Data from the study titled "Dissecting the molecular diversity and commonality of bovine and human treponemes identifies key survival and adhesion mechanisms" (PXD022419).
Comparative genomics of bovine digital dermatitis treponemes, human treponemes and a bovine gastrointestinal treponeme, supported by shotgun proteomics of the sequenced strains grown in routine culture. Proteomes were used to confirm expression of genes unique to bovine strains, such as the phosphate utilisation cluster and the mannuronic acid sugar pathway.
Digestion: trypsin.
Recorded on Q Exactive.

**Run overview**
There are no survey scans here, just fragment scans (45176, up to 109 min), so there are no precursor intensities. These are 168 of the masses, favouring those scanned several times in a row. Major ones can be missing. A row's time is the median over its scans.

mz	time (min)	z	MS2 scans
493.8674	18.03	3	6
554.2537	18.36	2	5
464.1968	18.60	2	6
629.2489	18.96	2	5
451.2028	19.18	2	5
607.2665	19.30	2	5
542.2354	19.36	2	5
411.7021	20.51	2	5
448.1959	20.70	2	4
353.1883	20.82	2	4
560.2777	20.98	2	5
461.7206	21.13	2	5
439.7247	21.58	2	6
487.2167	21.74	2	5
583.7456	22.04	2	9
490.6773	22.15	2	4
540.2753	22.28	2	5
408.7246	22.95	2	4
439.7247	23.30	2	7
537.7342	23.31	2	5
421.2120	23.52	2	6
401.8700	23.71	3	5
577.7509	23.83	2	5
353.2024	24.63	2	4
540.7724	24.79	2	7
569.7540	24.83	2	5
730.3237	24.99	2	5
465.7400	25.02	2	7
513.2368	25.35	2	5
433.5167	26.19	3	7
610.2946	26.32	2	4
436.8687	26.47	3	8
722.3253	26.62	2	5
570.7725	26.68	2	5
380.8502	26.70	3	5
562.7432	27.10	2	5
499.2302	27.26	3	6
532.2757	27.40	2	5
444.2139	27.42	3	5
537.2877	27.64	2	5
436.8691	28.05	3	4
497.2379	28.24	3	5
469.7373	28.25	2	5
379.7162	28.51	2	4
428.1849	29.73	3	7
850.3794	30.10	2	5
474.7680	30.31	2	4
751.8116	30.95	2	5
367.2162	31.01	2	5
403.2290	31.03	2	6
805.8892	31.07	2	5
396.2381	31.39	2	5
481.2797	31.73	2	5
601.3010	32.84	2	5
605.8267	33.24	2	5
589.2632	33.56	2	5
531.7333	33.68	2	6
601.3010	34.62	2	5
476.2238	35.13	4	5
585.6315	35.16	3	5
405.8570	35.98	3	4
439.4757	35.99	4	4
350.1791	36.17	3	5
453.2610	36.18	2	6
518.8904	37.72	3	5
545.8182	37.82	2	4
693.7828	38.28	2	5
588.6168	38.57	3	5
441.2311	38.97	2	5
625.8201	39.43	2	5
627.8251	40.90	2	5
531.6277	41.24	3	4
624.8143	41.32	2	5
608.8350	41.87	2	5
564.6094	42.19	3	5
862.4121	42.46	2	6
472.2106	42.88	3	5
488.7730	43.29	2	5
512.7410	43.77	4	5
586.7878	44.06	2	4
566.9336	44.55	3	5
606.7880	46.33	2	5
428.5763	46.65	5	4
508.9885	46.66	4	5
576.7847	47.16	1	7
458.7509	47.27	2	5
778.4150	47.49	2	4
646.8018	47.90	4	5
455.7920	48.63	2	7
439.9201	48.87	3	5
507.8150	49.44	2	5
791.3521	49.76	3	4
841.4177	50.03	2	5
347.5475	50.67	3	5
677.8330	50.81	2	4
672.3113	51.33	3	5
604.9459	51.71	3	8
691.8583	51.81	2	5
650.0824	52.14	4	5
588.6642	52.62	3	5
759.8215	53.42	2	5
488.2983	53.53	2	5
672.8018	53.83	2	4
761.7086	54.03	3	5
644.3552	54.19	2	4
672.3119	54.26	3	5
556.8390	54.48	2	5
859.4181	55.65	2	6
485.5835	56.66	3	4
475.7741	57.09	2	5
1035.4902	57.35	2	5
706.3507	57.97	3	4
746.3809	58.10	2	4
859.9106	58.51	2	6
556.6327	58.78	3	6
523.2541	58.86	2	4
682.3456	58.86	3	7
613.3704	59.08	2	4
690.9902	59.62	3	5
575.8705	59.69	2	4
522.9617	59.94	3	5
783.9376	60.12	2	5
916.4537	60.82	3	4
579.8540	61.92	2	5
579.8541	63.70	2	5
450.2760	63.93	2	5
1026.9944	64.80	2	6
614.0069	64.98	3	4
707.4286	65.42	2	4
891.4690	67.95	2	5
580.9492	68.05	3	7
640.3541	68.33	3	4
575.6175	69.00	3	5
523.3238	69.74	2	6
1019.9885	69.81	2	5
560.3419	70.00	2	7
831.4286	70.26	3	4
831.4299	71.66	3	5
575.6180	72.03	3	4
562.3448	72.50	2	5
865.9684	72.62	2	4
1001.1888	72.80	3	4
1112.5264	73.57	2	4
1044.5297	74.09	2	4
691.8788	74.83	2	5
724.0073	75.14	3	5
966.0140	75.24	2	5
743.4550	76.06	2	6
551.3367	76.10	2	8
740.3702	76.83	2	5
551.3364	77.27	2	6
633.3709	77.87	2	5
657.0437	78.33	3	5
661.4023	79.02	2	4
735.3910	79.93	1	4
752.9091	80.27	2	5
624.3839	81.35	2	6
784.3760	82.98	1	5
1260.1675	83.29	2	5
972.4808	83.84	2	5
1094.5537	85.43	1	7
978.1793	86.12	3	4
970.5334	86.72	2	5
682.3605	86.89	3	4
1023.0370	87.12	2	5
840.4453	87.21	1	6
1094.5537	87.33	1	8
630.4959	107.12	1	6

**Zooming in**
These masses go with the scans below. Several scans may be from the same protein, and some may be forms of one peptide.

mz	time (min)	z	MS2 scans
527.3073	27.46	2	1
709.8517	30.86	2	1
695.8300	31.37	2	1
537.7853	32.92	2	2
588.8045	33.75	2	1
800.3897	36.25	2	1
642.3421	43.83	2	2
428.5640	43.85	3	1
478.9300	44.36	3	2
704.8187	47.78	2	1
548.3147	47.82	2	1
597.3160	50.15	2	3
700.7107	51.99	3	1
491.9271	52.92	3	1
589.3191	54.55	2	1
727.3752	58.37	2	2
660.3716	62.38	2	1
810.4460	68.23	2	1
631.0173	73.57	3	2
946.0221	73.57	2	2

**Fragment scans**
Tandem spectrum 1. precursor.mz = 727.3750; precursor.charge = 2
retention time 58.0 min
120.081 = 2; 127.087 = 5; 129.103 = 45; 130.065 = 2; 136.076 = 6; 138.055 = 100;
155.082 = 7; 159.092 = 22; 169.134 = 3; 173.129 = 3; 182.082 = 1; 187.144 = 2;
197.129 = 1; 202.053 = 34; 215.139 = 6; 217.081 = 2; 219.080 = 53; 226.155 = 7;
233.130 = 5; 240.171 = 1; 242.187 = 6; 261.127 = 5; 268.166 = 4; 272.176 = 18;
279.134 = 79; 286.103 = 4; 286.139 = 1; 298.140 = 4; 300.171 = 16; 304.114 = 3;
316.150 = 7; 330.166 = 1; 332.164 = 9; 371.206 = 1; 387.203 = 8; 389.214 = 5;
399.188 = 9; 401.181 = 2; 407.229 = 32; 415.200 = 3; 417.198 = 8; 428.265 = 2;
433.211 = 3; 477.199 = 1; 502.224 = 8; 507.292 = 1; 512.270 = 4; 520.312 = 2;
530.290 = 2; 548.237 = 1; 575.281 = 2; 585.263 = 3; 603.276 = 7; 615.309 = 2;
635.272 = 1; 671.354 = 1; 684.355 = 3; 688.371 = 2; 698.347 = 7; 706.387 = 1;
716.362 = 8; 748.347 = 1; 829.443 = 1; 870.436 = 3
Peak assignments: 136.076 (immonium Y); 155.082 (b(2)-64); 159.092 (immonium W); 182.082 (y(1)); 219.080 (b(2)); 268.166 (b(3)-64); 279.134 (y(2)); 286.103 (int. TDS-18); 298.140 (int. DSI-18); 304.114 (int. TDS); 316.150 (int. DSI); 330.166 (int. LTD); 332.164 (b(3)); 387.203 (int. SIW); 407.229 (y(3)); 415.200 (b(4)-18); 417.198 (int. LTDS); 428.265 (int. WIK); 433.211 (b(4)); 477.199 (int. M(+15.99)LTD); 520.312 (y(4)); 548.237 (b(5)); 635.272 (b(6)); 684.355 (b(7)-64); 706.387 (y(5)); 748.347 (b(7)); 870.436 (b(8)-64)
Peptide call: AM(+15.99)LTDSIWIKPY
Match probability: 99%

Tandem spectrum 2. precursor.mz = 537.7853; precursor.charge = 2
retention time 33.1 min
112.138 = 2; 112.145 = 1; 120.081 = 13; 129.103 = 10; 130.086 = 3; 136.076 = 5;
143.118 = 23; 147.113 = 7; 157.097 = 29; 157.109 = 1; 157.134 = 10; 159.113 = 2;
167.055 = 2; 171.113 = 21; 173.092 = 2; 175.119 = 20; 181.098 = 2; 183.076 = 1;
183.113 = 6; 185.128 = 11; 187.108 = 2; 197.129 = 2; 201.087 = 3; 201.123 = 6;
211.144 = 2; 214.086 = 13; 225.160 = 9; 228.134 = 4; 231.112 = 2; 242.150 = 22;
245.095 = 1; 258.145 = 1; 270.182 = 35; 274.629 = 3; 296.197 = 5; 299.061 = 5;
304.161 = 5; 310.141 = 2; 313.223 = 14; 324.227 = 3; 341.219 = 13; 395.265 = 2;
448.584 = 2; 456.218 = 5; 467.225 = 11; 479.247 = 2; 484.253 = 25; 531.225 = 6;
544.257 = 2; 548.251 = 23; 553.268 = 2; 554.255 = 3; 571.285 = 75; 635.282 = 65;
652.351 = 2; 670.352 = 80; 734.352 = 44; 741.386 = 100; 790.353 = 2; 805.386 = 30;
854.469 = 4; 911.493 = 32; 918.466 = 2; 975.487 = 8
Peak assignments: 129.103 (a(2)); 157.097 (b(2)); 157.109 (y(1)-18); 175.119 (y(1)); 270.182 (b(3)); 304.161 (y(2)); 479.247 (y(9)-18^2); 805.386 (y(7)); 918.466 (y(8)); 975.487 (y(9))
Peptide call: VGLSVSPMER
Match probability: 98%

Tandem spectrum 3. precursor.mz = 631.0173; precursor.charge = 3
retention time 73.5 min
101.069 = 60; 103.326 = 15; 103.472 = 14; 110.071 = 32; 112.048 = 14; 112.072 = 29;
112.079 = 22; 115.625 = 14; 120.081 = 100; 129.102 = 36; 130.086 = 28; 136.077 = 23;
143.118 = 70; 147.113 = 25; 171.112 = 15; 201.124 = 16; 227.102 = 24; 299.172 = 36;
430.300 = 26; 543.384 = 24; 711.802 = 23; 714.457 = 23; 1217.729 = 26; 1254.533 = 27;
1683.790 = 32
Peak assignments: 101.069 (immonium Q); 120.081 (immonium F); 129.102 (y(1)-18); 130.086 (y(1)-17); 143.118 (a(2)); 147.113 (y(1)); 171.112 (b(2)); 299.172 (b(3)); 430.300 (y(4)); 543.384 (y(5)); 714.457 (y(7))
Peptide call: GLQFFDLVQEGNIGLIK
Match probability: 90%

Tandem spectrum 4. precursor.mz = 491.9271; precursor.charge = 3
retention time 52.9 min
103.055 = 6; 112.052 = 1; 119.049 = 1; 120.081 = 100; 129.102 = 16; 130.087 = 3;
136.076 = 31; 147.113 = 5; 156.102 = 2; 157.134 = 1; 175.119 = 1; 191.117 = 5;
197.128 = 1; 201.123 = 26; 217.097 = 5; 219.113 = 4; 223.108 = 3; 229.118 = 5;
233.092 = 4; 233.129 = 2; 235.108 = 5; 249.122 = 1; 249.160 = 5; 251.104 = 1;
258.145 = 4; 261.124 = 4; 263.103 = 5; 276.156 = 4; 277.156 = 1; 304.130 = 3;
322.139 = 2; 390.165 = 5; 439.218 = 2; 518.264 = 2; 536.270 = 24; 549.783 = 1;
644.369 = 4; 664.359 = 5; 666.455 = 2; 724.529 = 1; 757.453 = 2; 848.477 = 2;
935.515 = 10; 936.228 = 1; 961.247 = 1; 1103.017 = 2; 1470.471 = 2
Peak assignments: 120.081 (immonium F); 129.102 (y(1)-18); 130.087 (y(1)-17); 136.076 (immonium Y); 147.113 (y(1)); 201.123 (int. DI-28); 223.108 (int. YS-28); 229.118 (int. DI); 233.092 (int. YS-18); 233.129 (int. PY-28); 235.108 (a(2)); 249.160 (int. IY-28); 251.104 (int. YS); 258.145 (y(2)-18); 261.124 (int. PY); 263.103 (b(2)); 276.156 (y(2)); 277.156 (int. IY); 304.130 (int. YSA-18); 322.139 (int. YSA); 390.165 (int. PYE); 439.218 (y(3)); 518.264 (y(4)-18); 536.270 (y(4)); 664.359 (y(5)); 848.477 (y(7)); 935.515 (y(8))
Peptide call: FDIYSALKPYEK
Match probability: 99%

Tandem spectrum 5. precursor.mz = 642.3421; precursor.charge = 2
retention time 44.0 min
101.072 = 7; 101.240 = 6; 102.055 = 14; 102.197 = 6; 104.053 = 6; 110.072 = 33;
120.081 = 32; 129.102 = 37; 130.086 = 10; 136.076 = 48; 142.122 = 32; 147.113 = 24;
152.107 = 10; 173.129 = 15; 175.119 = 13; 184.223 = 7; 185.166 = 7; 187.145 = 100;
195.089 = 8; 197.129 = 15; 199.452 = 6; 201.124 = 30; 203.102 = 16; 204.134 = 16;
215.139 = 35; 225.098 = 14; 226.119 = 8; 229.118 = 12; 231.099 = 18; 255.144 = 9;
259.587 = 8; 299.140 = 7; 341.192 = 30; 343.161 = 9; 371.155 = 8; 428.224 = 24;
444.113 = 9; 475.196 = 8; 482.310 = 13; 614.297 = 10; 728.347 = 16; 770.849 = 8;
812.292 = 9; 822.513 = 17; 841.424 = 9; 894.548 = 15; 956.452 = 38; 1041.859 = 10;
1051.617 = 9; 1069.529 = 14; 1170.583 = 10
Peak assignments: 110.072 (immonium H); 129.102 (y(1)-18); 130.086 (y(1)-17); 147.113 (y(1)); 187.145 (a(2)); 195.089 (int. HG); 197.129 (b(2)-18); 201.124 (int. ID-28); 204.134 (y(2)); 215.139 (b(2)); 225.098 (int. SH); 229.118 (int. ID); 299.140 (y(5)-17^2); 341.192 (y(3)); 343.161 (int. DLN); 428.224 (y(4)); 614.297 (y(5)); 728.347 (y(6)); 841.424 (y(7)); 956.452 (y(8)); 1069.529 (y(9)); 1170.583 (y(10))
Peptide call: LTIDLNWSHGK
Match probability: 99%

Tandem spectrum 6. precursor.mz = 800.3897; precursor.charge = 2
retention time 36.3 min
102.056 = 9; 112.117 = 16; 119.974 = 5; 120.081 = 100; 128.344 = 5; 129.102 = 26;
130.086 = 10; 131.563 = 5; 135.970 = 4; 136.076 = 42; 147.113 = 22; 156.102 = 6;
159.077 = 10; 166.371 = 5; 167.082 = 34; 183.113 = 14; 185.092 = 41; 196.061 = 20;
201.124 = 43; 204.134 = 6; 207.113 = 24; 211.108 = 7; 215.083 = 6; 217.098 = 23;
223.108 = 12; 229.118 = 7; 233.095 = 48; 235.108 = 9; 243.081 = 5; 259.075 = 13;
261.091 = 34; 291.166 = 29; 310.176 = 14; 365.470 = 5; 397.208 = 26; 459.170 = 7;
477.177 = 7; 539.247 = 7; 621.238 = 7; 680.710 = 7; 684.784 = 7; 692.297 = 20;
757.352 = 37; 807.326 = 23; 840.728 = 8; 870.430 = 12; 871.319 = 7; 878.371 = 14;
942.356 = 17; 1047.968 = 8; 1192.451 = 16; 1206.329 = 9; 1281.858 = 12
Peak assignments: 102.056 (a(1)); 129.102 (y(1)-18); 130.086 (y(1)-17); 136.076 (immonium Y); 147.113 (y(1)); 201.124 (a(2)); 211.108 (b(2)-18); 229.118 (b(2)); 310.176 (y(2)); 397.208 (y(3)); 757.352 (y(6)); 870.430 (y(7))
Peptide call: EVTGTNQIC(+57.02)SISYK
Match probability: 90%

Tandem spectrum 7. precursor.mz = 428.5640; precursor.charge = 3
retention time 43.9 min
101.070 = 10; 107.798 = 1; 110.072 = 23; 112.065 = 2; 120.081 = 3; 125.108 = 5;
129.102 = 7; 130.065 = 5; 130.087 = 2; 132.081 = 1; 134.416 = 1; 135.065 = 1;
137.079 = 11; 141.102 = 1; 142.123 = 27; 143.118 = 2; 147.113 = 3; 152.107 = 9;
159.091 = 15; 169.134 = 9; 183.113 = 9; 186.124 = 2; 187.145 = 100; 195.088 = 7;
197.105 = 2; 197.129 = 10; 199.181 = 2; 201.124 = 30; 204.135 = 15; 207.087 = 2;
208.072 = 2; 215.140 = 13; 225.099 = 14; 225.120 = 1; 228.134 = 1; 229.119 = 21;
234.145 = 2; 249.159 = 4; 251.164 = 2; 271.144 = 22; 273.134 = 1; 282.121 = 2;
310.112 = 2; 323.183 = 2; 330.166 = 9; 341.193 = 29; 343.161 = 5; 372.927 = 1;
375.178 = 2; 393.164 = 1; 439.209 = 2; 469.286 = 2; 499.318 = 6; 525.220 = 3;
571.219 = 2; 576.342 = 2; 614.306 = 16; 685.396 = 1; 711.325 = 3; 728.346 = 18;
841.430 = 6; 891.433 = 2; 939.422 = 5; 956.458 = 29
The same neutral mass as scan 5, in a different charge state and at about the same time. The peaks in common include scan 5's b(2), y(1), y(2), y(3), y(5), y(6), y(7) and y(8).
Peak assignments: 110.072 (immonium H); 129.102 (y(1)-18); 130.087 (y(1)-17); 147.113 (y(1)); 159.091 (immonium W); 186.124 (y(2)-18); 187.145 (a(2)); 195.088 (int. HG); 197.105 (int. SH-28); 197.129 (b(2)-18); 201.124 (int. ID-28); 204.135 (y(2)); 207.087 (int. SH-18); 215.140 (b(2)); 225.099 (int. SH); 228.134 (int. LN); 229.119 (int. ID); 282.121 (int. SHG); 323.183 (y(3)-18); 330.166 (int. TID); 341.193 (y(3)); 343.161 (int. DLN); 525.220 (int. NWSH); 614.306 (y(5)); 711.325 (y(6)-17); 728.346 (y(6)); 841.430 (y(7)); 939.422 (y(8)-17); 956.458 (y(8))
Peptide call: LTIDLNWSHGK
Match probability: 99%

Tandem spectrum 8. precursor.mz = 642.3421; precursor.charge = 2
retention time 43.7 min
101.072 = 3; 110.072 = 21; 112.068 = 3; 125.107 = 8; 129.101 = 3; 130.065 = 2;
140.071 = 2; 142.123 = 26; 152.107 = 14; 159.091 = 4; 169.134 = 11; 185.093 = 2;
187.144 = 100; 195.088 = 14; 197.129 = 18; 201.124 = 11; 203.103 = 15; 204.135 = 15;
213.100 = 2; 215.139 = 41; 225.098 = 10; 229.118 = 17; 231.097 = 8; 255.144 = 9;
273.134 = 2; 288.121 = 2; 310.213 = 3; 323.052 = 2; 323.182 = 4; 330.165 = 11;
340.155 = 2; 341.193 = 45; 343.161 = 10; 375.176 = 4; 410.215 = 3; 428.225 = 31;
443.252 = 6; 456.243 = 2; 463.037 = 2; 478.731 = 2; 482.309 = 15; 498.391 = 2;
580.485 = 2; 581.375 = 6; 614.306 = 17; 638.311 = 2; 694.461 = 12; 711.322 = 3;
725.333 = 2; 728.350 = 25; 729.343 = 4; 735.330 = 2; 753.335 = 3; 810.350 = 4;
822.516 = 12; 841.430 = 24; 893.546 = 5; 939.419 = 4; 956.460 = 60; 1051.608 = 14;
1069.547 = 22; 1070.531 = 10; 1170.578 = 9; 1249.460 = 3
The same precursor as scan 5 and at about the same time. Recurring here: scan 5's y(3), y(4), y(5), y(6), y(7), y(8), y(9) and y(10).
Peak assignments: 110.072 (immonium H); 129.101 (y(1)-18); 159.091 (immonium W); 187.144 (a(2)); 195.088 (int. HG); 197.129 (b(2)-18); 201.124 (int. ID-28); 204.135 (y(2)); 215.139 (b(2)); 225.098 (int. SH); 229.118 (int. ID); 310.213 (b(3)-18); 323.182 (y(3)-18); 330.165 (int. TID); 341.193 (y(3)); 343.161 (int. DLN); 410.215 (y(4)-18); 428.225 (y(4)); 443.252 (b(4)); 456.243 (int. IDLN); 478.731 (y(8)^2); 614.306 (y(5)); 711.322 (y(6)-17); 728.350 (y(6)); 841.430 (y(7)); 956.460 (y(8)); 1069.547 (y(9)); 1170.578 (y(10))
Peptide call: LTIDLNWSHGK
Match probability: 99%
Likely co-fragmented peptide: TEGTAGALVPLPR/2 at m/z 641.36, with 231.097 (b(2)); 288.121 (b(3)); 482.309 (y(4)); 581.375 (y(5)); 694.461 (y(6)); 822.516 (y(8))

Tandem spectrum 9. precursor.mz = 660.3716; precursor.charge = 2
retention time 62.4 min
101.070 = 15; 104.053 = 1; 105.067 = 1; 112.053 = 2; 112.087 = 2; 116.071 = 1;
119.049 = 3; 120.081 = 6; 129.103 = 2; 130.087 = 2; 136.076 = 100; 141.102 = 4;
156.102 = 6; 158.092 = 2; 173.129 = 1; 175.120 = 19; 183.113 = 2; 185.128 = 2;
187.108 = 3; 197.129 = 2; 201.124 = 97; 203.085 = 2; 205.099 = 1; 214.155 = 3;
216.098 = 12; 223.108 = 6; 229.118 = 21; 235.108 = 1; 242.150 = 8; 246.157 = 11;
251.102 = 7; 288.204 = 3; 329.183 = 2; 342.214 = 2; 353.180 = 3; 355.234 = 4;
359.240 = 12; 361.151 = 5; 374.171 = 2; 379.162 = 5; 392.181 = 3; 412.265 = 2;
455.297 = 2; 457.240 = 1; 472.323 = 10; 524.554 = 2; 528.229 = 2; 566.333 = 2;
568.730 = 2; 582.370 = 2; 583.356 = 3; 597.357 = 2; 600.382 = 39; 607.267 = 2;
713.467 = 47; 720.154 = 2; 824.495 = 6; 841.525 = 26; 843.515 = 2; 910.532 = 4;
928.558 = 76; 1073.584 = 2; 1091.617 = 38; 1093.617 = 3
Peak assignments: 101.070 (immonium Q); 112.087 (immonium R-17); 136.076 (immonium Y); 158.092 (y(1)-17); 175.120 (y(1)); 185.128 (int. LA); 201.124 (a(2)); 214.155 (int. QI-28); 216.098 (int. SQ); 223.108 (int. YS-28); 229.118 (b(2)); 242.150 (int. QI); 246.157 (y(2)); 251.102 (int. YS); 329.183 (int. SQI); 342.214 (y(3)-17); 355.234 (int. IQI); 359.240 (y(3)); 361.151 (int. YSQ-18); 374.171 (b(3)-18); 379.162 (int. YSQ); 392.181 (b(3)); 455.297 (y(4)-17); 457.240 (int. SQIQ); 472.323 (y(4)); 583.356 (y(5)-17); 600.382 (y(5)); 607.267 (b(5)); 713.467 (y(6)); 824.495 (y(7)-17); 841.525 (y(7)); 928.558 (y(8)); 1091.617 (y(9))
Peptide call: DIYSQIQILAR
Match probability: 99%

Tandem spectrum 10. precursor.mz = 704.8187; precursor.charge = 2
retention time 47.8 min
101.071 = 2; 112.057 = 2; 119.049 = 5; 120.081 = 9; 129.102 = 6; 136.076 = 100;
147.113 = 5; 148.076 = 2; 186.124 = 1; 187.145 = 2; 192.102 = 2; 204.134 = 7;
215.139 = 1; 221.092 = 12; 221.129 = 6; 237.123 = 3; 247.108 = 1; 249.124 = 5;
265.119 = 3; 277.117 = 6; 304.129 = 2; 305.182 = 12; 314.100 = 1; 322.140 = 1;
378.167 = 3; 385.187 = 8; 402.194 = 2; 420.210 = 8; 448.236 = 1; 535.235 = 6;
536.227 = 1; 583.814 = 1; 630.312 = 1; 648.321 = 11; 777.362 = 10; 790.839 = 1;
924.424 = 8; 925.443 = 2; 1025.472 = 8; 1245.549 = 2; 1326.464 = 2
Peak assignments: 120.081 (immonium F); 129.102 (y(1)-18); 136.076 (immonium Y); 147.113 (y(1)); 186.124 (y(2)-18); 204.134 (y(2)); 221.092 (b(2)); 221.129 (int. TF-28); 237.123 (int. YT-28); 247.108 (int. YT-18); 249.124 (int. TF); 265.119 (int. YT); 277.117 (int. FE); 304.129 (int. GYT-18); 305.182 (y(3)); 322.140 (int. GYT); 378.167 (int. TFE); 402.194 (y(4)-18); 420.210 (y(4)); 535.235 (y(5)); 630.312 (y(6)-18); 648.321 (y(6)); 777.362 (y(7)); 924.424 (y(8)); 1025.472 (y(9))
Peptide call: YGYTFELDDTGK
Match probability: 99%

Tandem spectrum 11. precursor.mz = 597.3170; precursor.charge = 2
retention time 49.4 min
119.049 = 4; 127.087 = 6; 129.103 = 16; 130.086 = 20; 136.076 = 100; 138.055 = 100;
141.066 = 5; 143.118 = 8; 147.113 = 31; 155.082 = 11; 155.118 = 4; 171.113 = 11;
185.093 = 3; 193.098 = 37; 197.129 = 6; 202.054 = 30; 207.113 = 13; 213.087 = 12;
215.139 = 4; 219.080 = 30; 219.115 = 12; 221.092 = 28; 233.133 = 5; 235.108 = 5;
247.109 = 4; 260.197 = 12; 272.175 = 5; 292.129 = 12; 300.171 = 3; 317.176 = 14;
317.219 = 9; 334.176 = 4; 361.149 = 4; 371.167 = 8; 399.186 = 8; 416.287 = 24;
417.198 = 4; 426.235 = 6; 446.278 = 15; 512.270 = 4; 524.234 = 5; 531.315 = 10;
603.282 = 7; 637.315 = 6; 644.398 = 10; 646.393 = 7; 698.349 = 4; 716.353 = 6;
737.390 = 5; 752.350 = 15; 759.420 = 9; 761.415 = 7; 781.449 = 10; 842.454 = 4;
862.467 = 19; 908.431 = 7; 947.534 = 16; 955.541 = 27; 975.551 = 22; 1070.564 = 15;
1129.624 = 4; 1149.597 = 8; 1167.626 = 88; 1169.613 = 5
Against scan 1, the neutral mass is about 260.12 Da lighter. The peaks in common include scan 1's b(2). Shifted by that mass: scan 1's y(3) to 147.113 (y(1) here), y(4) to 260.197 (y(2) here), y(5) to 446.278 (y(3) here).
Peak assignments: 129.103 (y(1)-18); 130.086 (y(1)-17); 147.113 (y(1)); 155.082 (b(2)-64); 219.080 (b(2)); 260.197 (y(2)); 446.278 (y(3)); 646.393 (y(5)); 761.415 (y(6)); 862.467 (y(7)); 975.551 (y(8))
Peptide call: AM(+15.99)LTDSIWIK
Match probability: 99%

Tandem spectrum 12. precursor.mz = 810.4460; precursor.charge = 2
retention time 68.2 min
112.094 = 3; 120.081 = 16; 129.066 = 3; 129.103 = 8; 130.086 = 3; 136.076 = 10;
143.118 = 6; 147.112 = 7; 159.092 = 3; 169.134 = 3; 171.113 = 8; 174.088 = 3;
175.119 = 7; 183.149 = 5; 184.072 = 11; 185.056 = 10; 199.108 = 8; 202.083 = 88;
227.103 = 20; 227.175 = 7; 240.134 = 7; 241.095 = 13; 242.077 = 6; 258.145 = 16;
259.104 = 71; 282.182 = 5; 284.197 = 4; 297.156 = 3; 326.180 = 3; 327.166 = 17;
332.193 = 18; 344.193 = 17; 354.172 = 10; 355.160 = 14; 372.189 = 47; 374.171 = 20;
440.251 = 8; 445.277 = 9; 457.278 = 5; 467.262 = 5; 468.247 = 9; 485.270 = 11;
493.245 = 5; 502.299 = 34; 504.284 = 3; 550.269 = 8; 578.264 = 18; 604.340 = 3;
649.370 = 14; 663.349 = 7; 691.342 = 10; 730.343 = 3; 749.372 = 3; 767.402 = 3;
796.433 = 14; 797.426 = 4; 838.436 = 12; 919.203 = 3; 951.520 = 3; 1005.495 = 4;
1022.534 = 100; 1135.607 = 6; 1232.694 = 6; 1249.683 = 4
Peak assignments: 120.081 (immonium F); 129.103 (y(1)-18); 130.086 (y(1)-17); 143.118 (int. GI-28); 147.112 (y(1)); 171.113 (int. GI); 174.088 (a(2)); 184.072 (b(2)-18); 185.056 (b(2)-17); 199.108 (int. PE-28); 202.083 (b(2)); 227.103 (int. PE); 227.175 (int. IL); 241.095 (b(3)-18); 242.077 (b(3)-17); 258.145 (y(2)-17); 259.104 (b(3)); 284.197 (int. GIL); 332.193 (y(3)); 344.193 (a(4)); 354.172 (b(4)-18); 355.160 (b(4)-17); 372.189 (b(4)); 374.171 (int. PEF); 445.277 (y(4)); 457.278 (a(5)); 467.262 (b(5)-18); 468.247 (b(5)-17); 485.270 (b(5)); 502.299 (y(5)); 578.264 (int. PEFFG); 649.370 (y(6)); 691.342 (int. PEFFGI); 796.433 (y(7)); 1005.495 (y(9)-17); 1022.534 (y(9)); 1135.607 (y(10))
Peptide call: NSGILIPEFFGIGQK
Match probability: 99%

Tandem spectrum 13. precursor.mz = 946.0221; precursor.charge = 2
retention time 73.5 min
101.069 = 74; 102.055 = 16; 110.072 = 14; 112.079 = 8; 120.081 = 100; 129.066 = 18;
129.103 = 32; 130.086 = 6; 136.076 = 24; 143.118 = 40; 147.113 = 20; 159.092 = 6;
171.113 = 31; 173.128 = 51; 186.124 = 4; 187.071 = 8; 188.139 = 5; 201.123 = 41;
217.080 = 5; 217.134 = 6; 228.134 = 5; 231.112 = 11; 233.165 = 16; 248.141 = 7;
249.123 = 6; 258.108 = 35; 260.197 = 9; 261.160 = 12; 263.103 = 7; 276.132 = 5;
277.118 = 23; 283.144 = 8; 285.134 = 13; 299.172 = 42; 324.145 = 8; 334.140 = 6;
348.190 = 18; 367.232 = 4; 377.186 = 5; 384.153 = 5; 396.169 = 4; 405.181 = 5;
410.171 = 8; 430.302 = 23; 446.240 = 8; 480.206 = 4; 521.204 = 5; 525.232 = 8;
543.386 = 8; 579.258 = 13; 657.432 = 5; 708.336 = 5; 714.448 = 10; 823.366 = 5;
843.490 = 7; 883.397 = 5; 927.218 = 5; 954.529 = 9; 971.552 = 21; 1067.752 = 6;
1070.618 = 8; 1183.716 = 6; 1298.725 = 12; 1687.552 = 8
The same neutral mass as scan 3, at another charge and at about the same time. Shared peaks include that scan's b(2), b(3), y(1), y(4), y(5) and y(7).
Peak assignments: 102.055 (immonium E); 120.081 (immonium F); 129.103 (y(1)-18); 130.086 (y(1)-17); 143.118 (a(2)); 147.113 (y(1)); 171.113 (b(2)); 260.197 (y(2)); 299.172 (b(3)); 410.171 (int. FFD); 430.302 (y(4)); 446.240 (b(4)); 543.386 (y(5)); 657.432 (y(6)); 708.336 (b(6)); 714.448 (y(7)); 843.490 (y(8)); 954.529 (y(9)-17); 971.552 (y(9)); 1070.618 (y(10)); 1298.725 (y(12))
Peptide call: GLQFFDLVQEGNIGLIK
Match probability: 99%

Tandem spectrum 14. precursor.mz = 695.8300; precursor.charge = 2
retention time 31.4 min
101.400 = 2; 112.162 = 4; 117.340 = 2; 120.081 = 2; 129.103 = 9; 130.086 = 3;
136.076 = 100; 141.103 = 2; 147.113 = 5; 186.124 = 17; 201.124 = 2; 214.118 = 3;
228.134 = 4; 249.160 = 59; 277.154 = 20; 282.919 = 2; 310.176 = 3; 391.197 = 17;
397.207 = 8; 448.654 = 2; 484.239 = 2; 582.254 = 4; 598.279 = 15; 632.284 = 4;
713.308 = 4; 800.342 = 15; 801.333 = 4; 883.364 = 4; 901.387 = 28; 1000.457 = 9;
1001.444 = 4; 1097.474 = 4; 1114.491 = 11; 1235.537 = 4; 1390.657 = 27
Peak assignments: 129.103 (y(1)-18); 130.086 (y(1)-17); 136.076 (immonium Y); 147.113 (y(1)); 186.124 (int. NV-28); 201.124 (int. VT); 214.118 (int. NV); 228.134 (int. LN); 249.160 (a(2)); 277.154 (b(2)); 310.176 (y(2)); 391.197 (b(3)); 397.207 (y(3)); 484.239 (y(4)); 598.279 (y(6)); 713.308 (y(7)); 800.342 (y(8)); 901.387 (y(9)); 1000.457 (y(10)); 1097.474 (y(11)-17); 1114.491 (y(11))
Peptide call: YLNVTSDGGSSYK
Match probability: 99%

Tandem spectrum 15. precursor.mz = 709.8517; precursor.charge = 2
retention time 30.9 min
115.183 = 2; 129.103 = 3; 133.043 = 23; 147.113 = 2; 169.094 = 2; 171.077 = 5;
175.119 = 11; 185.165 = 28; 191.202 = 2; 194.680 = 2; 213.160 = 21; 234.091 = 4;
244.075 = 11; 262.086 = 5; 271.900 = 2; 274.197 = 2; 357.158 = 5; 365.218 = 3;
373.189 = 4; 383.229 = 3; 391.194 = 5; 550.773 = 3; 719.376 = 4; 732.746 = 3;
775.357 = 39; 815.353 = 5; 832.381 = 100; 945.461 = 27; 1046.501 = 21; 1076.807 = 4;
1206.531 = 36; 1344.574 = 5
Peak assignments: 133.043 (immonium C(cam)); 175.119 (y(1)); 185.165 (a(2)); 213.160 (b(2)); 234.091 (int. C(+57.02)T-28); 244.075 (int. C(+57.02)T-18); 262.086 (int. C(+57.02)T); 373.189 (b(3)); 391.194 (y(3)); 775.357 (y(7)); 815.353 (y(8)-17); 832.381 (y(8)); 945.461 (y(9)); 1046.501 (y(10)); 1206.531 (y(11))
Peptide call: IVC(+57.02)TIGPASESER
Match probability: 99%

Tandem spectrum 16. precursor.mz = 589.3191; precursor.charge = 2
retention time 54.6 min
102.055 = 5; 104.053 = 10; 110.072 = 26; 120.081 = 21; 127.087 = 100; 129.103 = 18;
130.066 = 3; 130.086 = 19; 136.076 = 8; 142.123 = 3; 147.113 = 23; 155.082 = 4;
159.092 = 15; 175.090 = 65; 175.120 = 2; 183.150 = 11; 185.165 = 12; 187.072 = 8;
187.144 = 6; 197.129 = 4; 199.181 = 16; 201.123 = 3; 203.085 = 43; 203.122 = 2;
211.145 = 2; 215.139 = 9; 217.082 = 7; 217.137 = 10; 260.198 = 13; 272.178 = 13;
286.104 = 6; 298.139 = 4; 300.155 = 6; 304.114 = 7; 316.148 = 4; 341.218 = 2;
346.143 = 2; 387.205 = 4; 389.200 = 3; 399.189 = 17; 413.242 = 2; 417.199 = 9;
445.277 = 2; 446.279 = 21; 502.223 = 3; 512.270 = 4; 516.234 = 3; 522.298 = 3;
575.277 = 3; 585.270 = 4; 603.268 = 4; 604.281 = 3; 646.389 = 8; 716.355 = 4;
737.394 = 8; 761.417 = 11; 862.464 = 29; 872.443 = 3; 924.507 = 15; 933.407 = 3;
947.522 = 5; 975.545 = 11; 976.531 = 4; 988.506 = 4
Relative to scan 11, the neutral mass is about 16.00 Da lighter. Recurring here: scan 11's y(1), y(2), y(3), y(5), y(6), y(7) and y(8). Shifted by that mass: that scan's b(2) to 203.085.
Peak assignments: 104.053 (immonium M); 129.103 (y(1)-18); 130.086 (y(1)-17); 147.113 (y(1)); 159.092 (immonium W); 175.090 (a(2)); 203.085 (b(2)); 260.198 (y(2)); 286.104 (int. TDS-18); 298.139 (int. DSI-18); 304.114 (int. TDS); 316.148 (int. DSI); 387.205 (int. SIW); 417.199 (int. LTDS); 446.279 (y(3)); 646.389 (y(5)); 761.417 (y(6)); 862.464 (y(7)); 975.545 (y(8))
Peptide call: AMLTDSIWIK
Match probability: 99%

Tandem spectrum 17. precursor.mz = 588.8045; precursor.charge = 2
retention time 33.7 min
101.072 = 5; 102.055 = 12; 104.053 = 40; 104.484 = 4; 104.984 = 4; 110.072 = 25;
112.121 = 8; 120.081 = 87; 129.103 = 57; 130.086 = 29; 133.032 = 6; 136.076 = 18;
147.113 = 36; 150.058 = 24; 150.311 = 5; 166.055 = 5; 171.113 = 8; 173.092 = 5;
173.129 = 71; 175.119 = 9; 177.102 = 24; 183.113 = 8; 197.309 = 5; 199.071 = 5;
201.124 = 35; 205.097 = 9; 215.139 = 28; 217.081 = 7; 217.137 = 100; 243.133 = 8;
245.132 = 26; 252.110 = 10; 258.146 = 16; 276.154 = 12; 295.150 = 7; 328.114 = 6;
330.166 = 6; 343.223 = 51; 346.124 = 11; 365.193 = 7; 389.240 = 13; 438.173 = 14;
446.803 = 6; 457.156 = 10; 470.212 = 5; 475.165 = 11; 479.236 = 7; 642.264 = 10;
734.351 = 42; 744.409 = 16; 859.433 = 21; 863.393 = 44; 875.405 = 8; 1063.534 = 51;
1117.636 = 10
Peak assignments: 102.055 (immonium E); 129.103 (y(1)-18); 130.086 (y(1)-17); 147.113 (y(1)); 173.129 (a(2)); 183.113 (b(2)-18); 201.124 (b(2)); 258.146 (y(2)-18); 276.154 (y(2)); 328.114 (int. ESE-18); 330.166 (int. SIE); 346.124 (int. ESE); 389.240 (y(3)); 475.165 (int. ESEE); 734.351 (y(6)); 863.393 (y(7)); 1063.534 (y(9))
Peptide call: ISIESEEIEK
Match probability: 99%

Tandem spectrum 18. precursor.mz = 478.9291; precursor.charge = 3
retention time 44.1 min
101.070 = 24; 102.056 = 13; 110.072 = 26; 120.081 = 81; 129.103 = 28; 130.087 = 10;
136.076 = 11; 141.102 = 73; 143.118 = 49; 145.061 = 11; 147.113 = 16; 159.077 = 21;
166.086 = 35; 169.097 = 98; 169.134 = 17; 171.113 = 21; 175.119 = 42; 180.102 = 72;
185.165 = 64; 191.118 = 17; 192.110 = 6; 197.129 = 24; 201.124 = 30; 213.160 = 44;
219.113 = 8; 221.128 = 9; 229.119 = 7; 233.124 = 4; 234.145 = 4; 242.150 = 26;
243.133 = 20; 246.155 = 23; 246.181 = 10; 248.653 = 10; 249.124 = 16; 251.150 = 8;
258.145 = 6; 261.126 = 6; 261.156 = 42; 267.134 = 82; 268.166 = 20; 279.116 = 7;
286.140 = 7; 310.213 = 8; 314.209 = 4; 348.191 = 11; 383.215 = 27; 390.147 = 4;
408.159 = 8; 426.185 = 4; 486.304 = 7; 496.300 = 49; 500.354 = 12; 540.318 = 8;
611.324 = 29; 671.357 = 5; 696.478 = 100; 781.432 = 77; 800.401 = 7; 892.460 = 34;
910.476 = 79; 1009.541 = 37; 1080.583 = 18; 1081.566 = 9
Peak assignments: 102.056 (immonium E); 110.072 (immonium H); 145.061 (b(2)); 175.119 (y(1)); 192.110 (y(3)^2); 246.155 (y(2)); 248.653 (y(4)^2); 258.145 (b(3)); 268.166 (int. GLP); 286.140 (int. VEG); 383.215 (y(3)); 496.300 (y(4)); 611.324 (y(5)); 781.432 (y(7)); 892.460 (y(8)-18); 910.476 (y(8)); 1009.541 (y(9)); 1080.583 (y(10))
Peptide call: SGLPAVEGLDLHAR
Match probability: 99%

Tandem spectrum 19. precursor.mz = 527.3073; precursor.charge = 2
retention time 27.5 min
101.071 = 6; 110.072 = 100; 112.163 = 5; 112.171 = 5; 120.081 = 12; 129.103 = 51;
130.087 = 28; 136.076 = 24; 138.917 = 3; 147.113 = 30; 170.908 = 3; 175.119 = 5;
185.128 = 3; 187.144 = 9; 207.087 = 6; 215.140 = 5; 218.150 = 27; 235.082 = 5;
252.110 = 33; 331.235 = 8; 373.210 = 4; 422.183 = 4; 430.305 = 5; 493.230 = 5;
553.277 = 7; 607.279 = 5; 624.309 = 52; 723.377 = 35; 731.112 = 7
Peak assignments: 110.072 (immonium H); 129.103 (y(1)-18); 130.087 (y(1)-17); 147.113 (y(1)); 185.128 (int. IA); 187.144 (int. TI-28); 215.140 (int. TI); 218.150 (y(2)); 235.082 (b(2)-17); 252.110 (b(2)); 331.235 (y(3)); 373.210 (int. STIA); 422.183 (b(4)-18); 430.305 (y(4)); 553.277 (b(5)); 607.279 (b(6)-17); 624.309 (b(6)); 723.377 (b(7))
Peptide call: HNSTIAVIAK
Match probability: 99%

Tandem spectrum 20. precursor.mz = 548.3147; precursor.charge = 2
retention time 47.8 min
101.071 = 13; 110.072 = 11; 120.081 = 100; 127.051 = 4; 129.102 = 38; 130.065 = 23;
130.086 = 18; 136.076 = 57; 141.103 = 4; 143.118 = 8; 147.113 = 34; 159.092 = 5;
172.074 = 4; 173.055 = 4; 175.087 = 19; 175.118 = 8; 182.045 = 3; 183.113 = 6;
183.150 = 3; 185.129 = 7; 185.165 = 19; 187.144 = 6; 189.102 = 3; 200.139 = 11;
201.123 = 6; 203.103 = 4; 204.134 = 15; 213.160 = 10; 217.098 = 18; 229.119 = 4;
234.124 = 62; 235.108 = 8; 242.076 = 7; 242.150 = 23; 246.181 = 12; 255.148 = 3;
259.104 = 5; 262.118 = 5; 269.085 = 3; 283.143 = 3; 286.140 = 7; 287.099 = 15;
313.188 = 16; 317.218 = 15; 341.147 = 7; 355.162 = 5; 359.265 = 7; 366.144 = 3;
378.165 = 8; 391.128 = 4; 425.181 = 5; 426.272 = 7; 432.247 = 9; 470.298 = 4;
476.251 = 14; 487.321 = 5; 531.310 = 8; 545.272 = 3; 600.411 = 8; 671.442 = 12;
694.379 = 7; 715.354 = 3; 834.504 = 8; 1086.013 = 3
Peak assignments: 101.071 (immonium Q); 120.081 (immonium F); 129.102 (y(1)-18); 130.086 (y(1)-17); 136.076 (immonium Y); 147.113 (y(1)); 185.129 (int. AI); 185.165 (int. IV-28); 213.160 (int. IV); 234.124 (a(2)); 235.108 (int. YA); 242.150 (int. IQ); 246.181 (y(2)); 262.118 (b(2)); 313.188 (int. AIQ); 359.265 (y(3)); 425.181 (b(3)); 426.272 (int. AIQI); 470.298 (y(4)-17); 476.251 (int. YAIQ); 487.321 (y(4)); 600.411 (y(5)); 671.442 (y(6)); 834.504 (y(7))
Peptide call: NFYAIQIVK
Match probability: 99%

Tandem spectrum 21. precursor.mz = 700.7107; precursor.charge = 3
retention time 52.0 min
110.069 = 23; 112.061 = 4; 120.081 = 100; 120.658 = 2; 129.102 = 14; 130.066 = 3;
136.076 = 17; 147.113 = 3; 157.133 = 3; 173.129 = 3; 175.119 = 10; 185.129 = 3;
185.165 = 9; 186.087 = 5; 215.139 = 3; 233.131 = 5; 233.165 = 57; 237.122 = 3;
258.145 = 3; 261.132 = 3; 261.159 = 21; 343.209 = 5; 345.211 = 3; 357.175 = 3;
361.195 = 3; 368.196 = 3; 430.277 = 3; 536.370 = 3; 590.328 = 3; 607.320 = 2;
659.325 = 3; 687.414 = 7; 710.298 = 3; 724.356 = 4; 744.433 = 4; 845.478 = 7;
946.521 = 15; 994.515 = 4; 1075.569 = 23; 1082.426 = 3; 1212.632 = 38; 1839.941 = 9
Peak assignments: 110.069 (immonium H); 120.081 (immonium F); 157.133 (int. AL-28); 175.119 (y(1)); 185.129 (int. AL); 186.087 (int. NA); 233.165 (a(2)); 261.159 (b(2)); 357.175 (int. LEN); 430.277 (y(4)); 744.433 (y(7)); 845.478 (y(8)); 946.521 (y(9)); 1075.569 (y(10)); 1212.632 (y(11)); 1839.941 (y(17))
Peptide call: LFLENASLHETTVTNALAR
Match probability: 90%

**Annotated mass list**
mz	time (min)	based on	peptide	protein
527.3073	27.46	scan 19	HNSTIAVIAK	pyk
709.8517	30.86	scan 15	IVC(+57.02)TIGPASESER	pyk
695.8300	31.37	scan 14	YLNVTSDGGSSYK	DUF4153 domain-containing protein (S5ZS79)
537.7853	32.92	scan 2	VGLSVSPMER	Major outer sheath protein (S5ZXI9)
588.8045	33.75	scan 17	ISIESEEIEK	rpoD
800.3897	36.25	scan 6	EVTGTNQIC(+57.02)SISYK	pyk
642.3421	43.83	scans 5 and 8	LTIDLNWSHGK	Major outer sheath protein (S5ZXI9)
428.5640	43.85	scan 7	LTIDLNWSHGK	Major outer sheath protein (S5ZXI9)
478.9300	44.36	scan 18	SGLPAVEGLDLHAR	Major outer sheath protein (S5ZXI9)
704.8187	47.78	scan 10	YGYTFELDDTGK	DUF4153 domain-containing protein (S5ZS79)
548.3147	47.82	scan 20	NFYAIQIVK	DUF4153 domain-containing protein (S5ZS79)
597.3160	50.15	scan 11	AM(+15.99)LTDSIWIK	Major outer sheath protein (S5ZXI9)
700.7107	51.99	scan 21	LFLENASLHETTVTNALAR	pyk
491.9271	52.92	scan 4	FDIYSALKPYEK	DUF4153 domain-containing protein (S5ZS79)
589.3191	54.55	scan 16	AMLTDSIWIK	Major outer sheath protein (S5ZXI9)
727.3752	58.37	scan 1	AM(+15.99)LTDSIWIKPY	Major outer sheath protein (S5ZXI9)
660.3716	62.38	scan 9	DIYSQIQILAR	rpoD
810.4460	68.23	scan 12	NSGILIPEFFGIGQK	rpoD
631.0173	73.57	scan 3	GLQFFDLVQEGNIGLIK	rpoD
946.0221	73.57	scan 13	GLQFFDLVQEGNIGLIK	rpoD

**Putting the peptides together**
- Scans 1, 2, 5, 7, 8, 11, 16 and 18: 5 peptides of Major outer sheath protein (TPE_2758, S5ZXI9, Treponema pedis). These scans cover residues 404-417, 450-461 and 492-512 of its 553 residues.
- Scans 3, 9, 12, 13 and 17: 4 peptides of RNA polymerase sigma factor RpoD (rpoD, S5ZVE7, Treponema pedis). These scans cover residues 173-187, 268-277, 340-350 and 406-422 of its 621 residues.
- Scans 4, 10, 14 and 20: 4 peptides of DUF4153 domain-containing protein (TPE_0424, S5ZS79, Treponema pedis). These scans cover residues 359-367 and 444-480 of its 522 residues.
- Scans 6, 15, 19 and 21: 4 peptides of Pyruvate kinase (pyk, S6A906, Treponema pedis). These scans cover residues 6-18, 95-108, 208-217 and 341-359 of its 471 residues.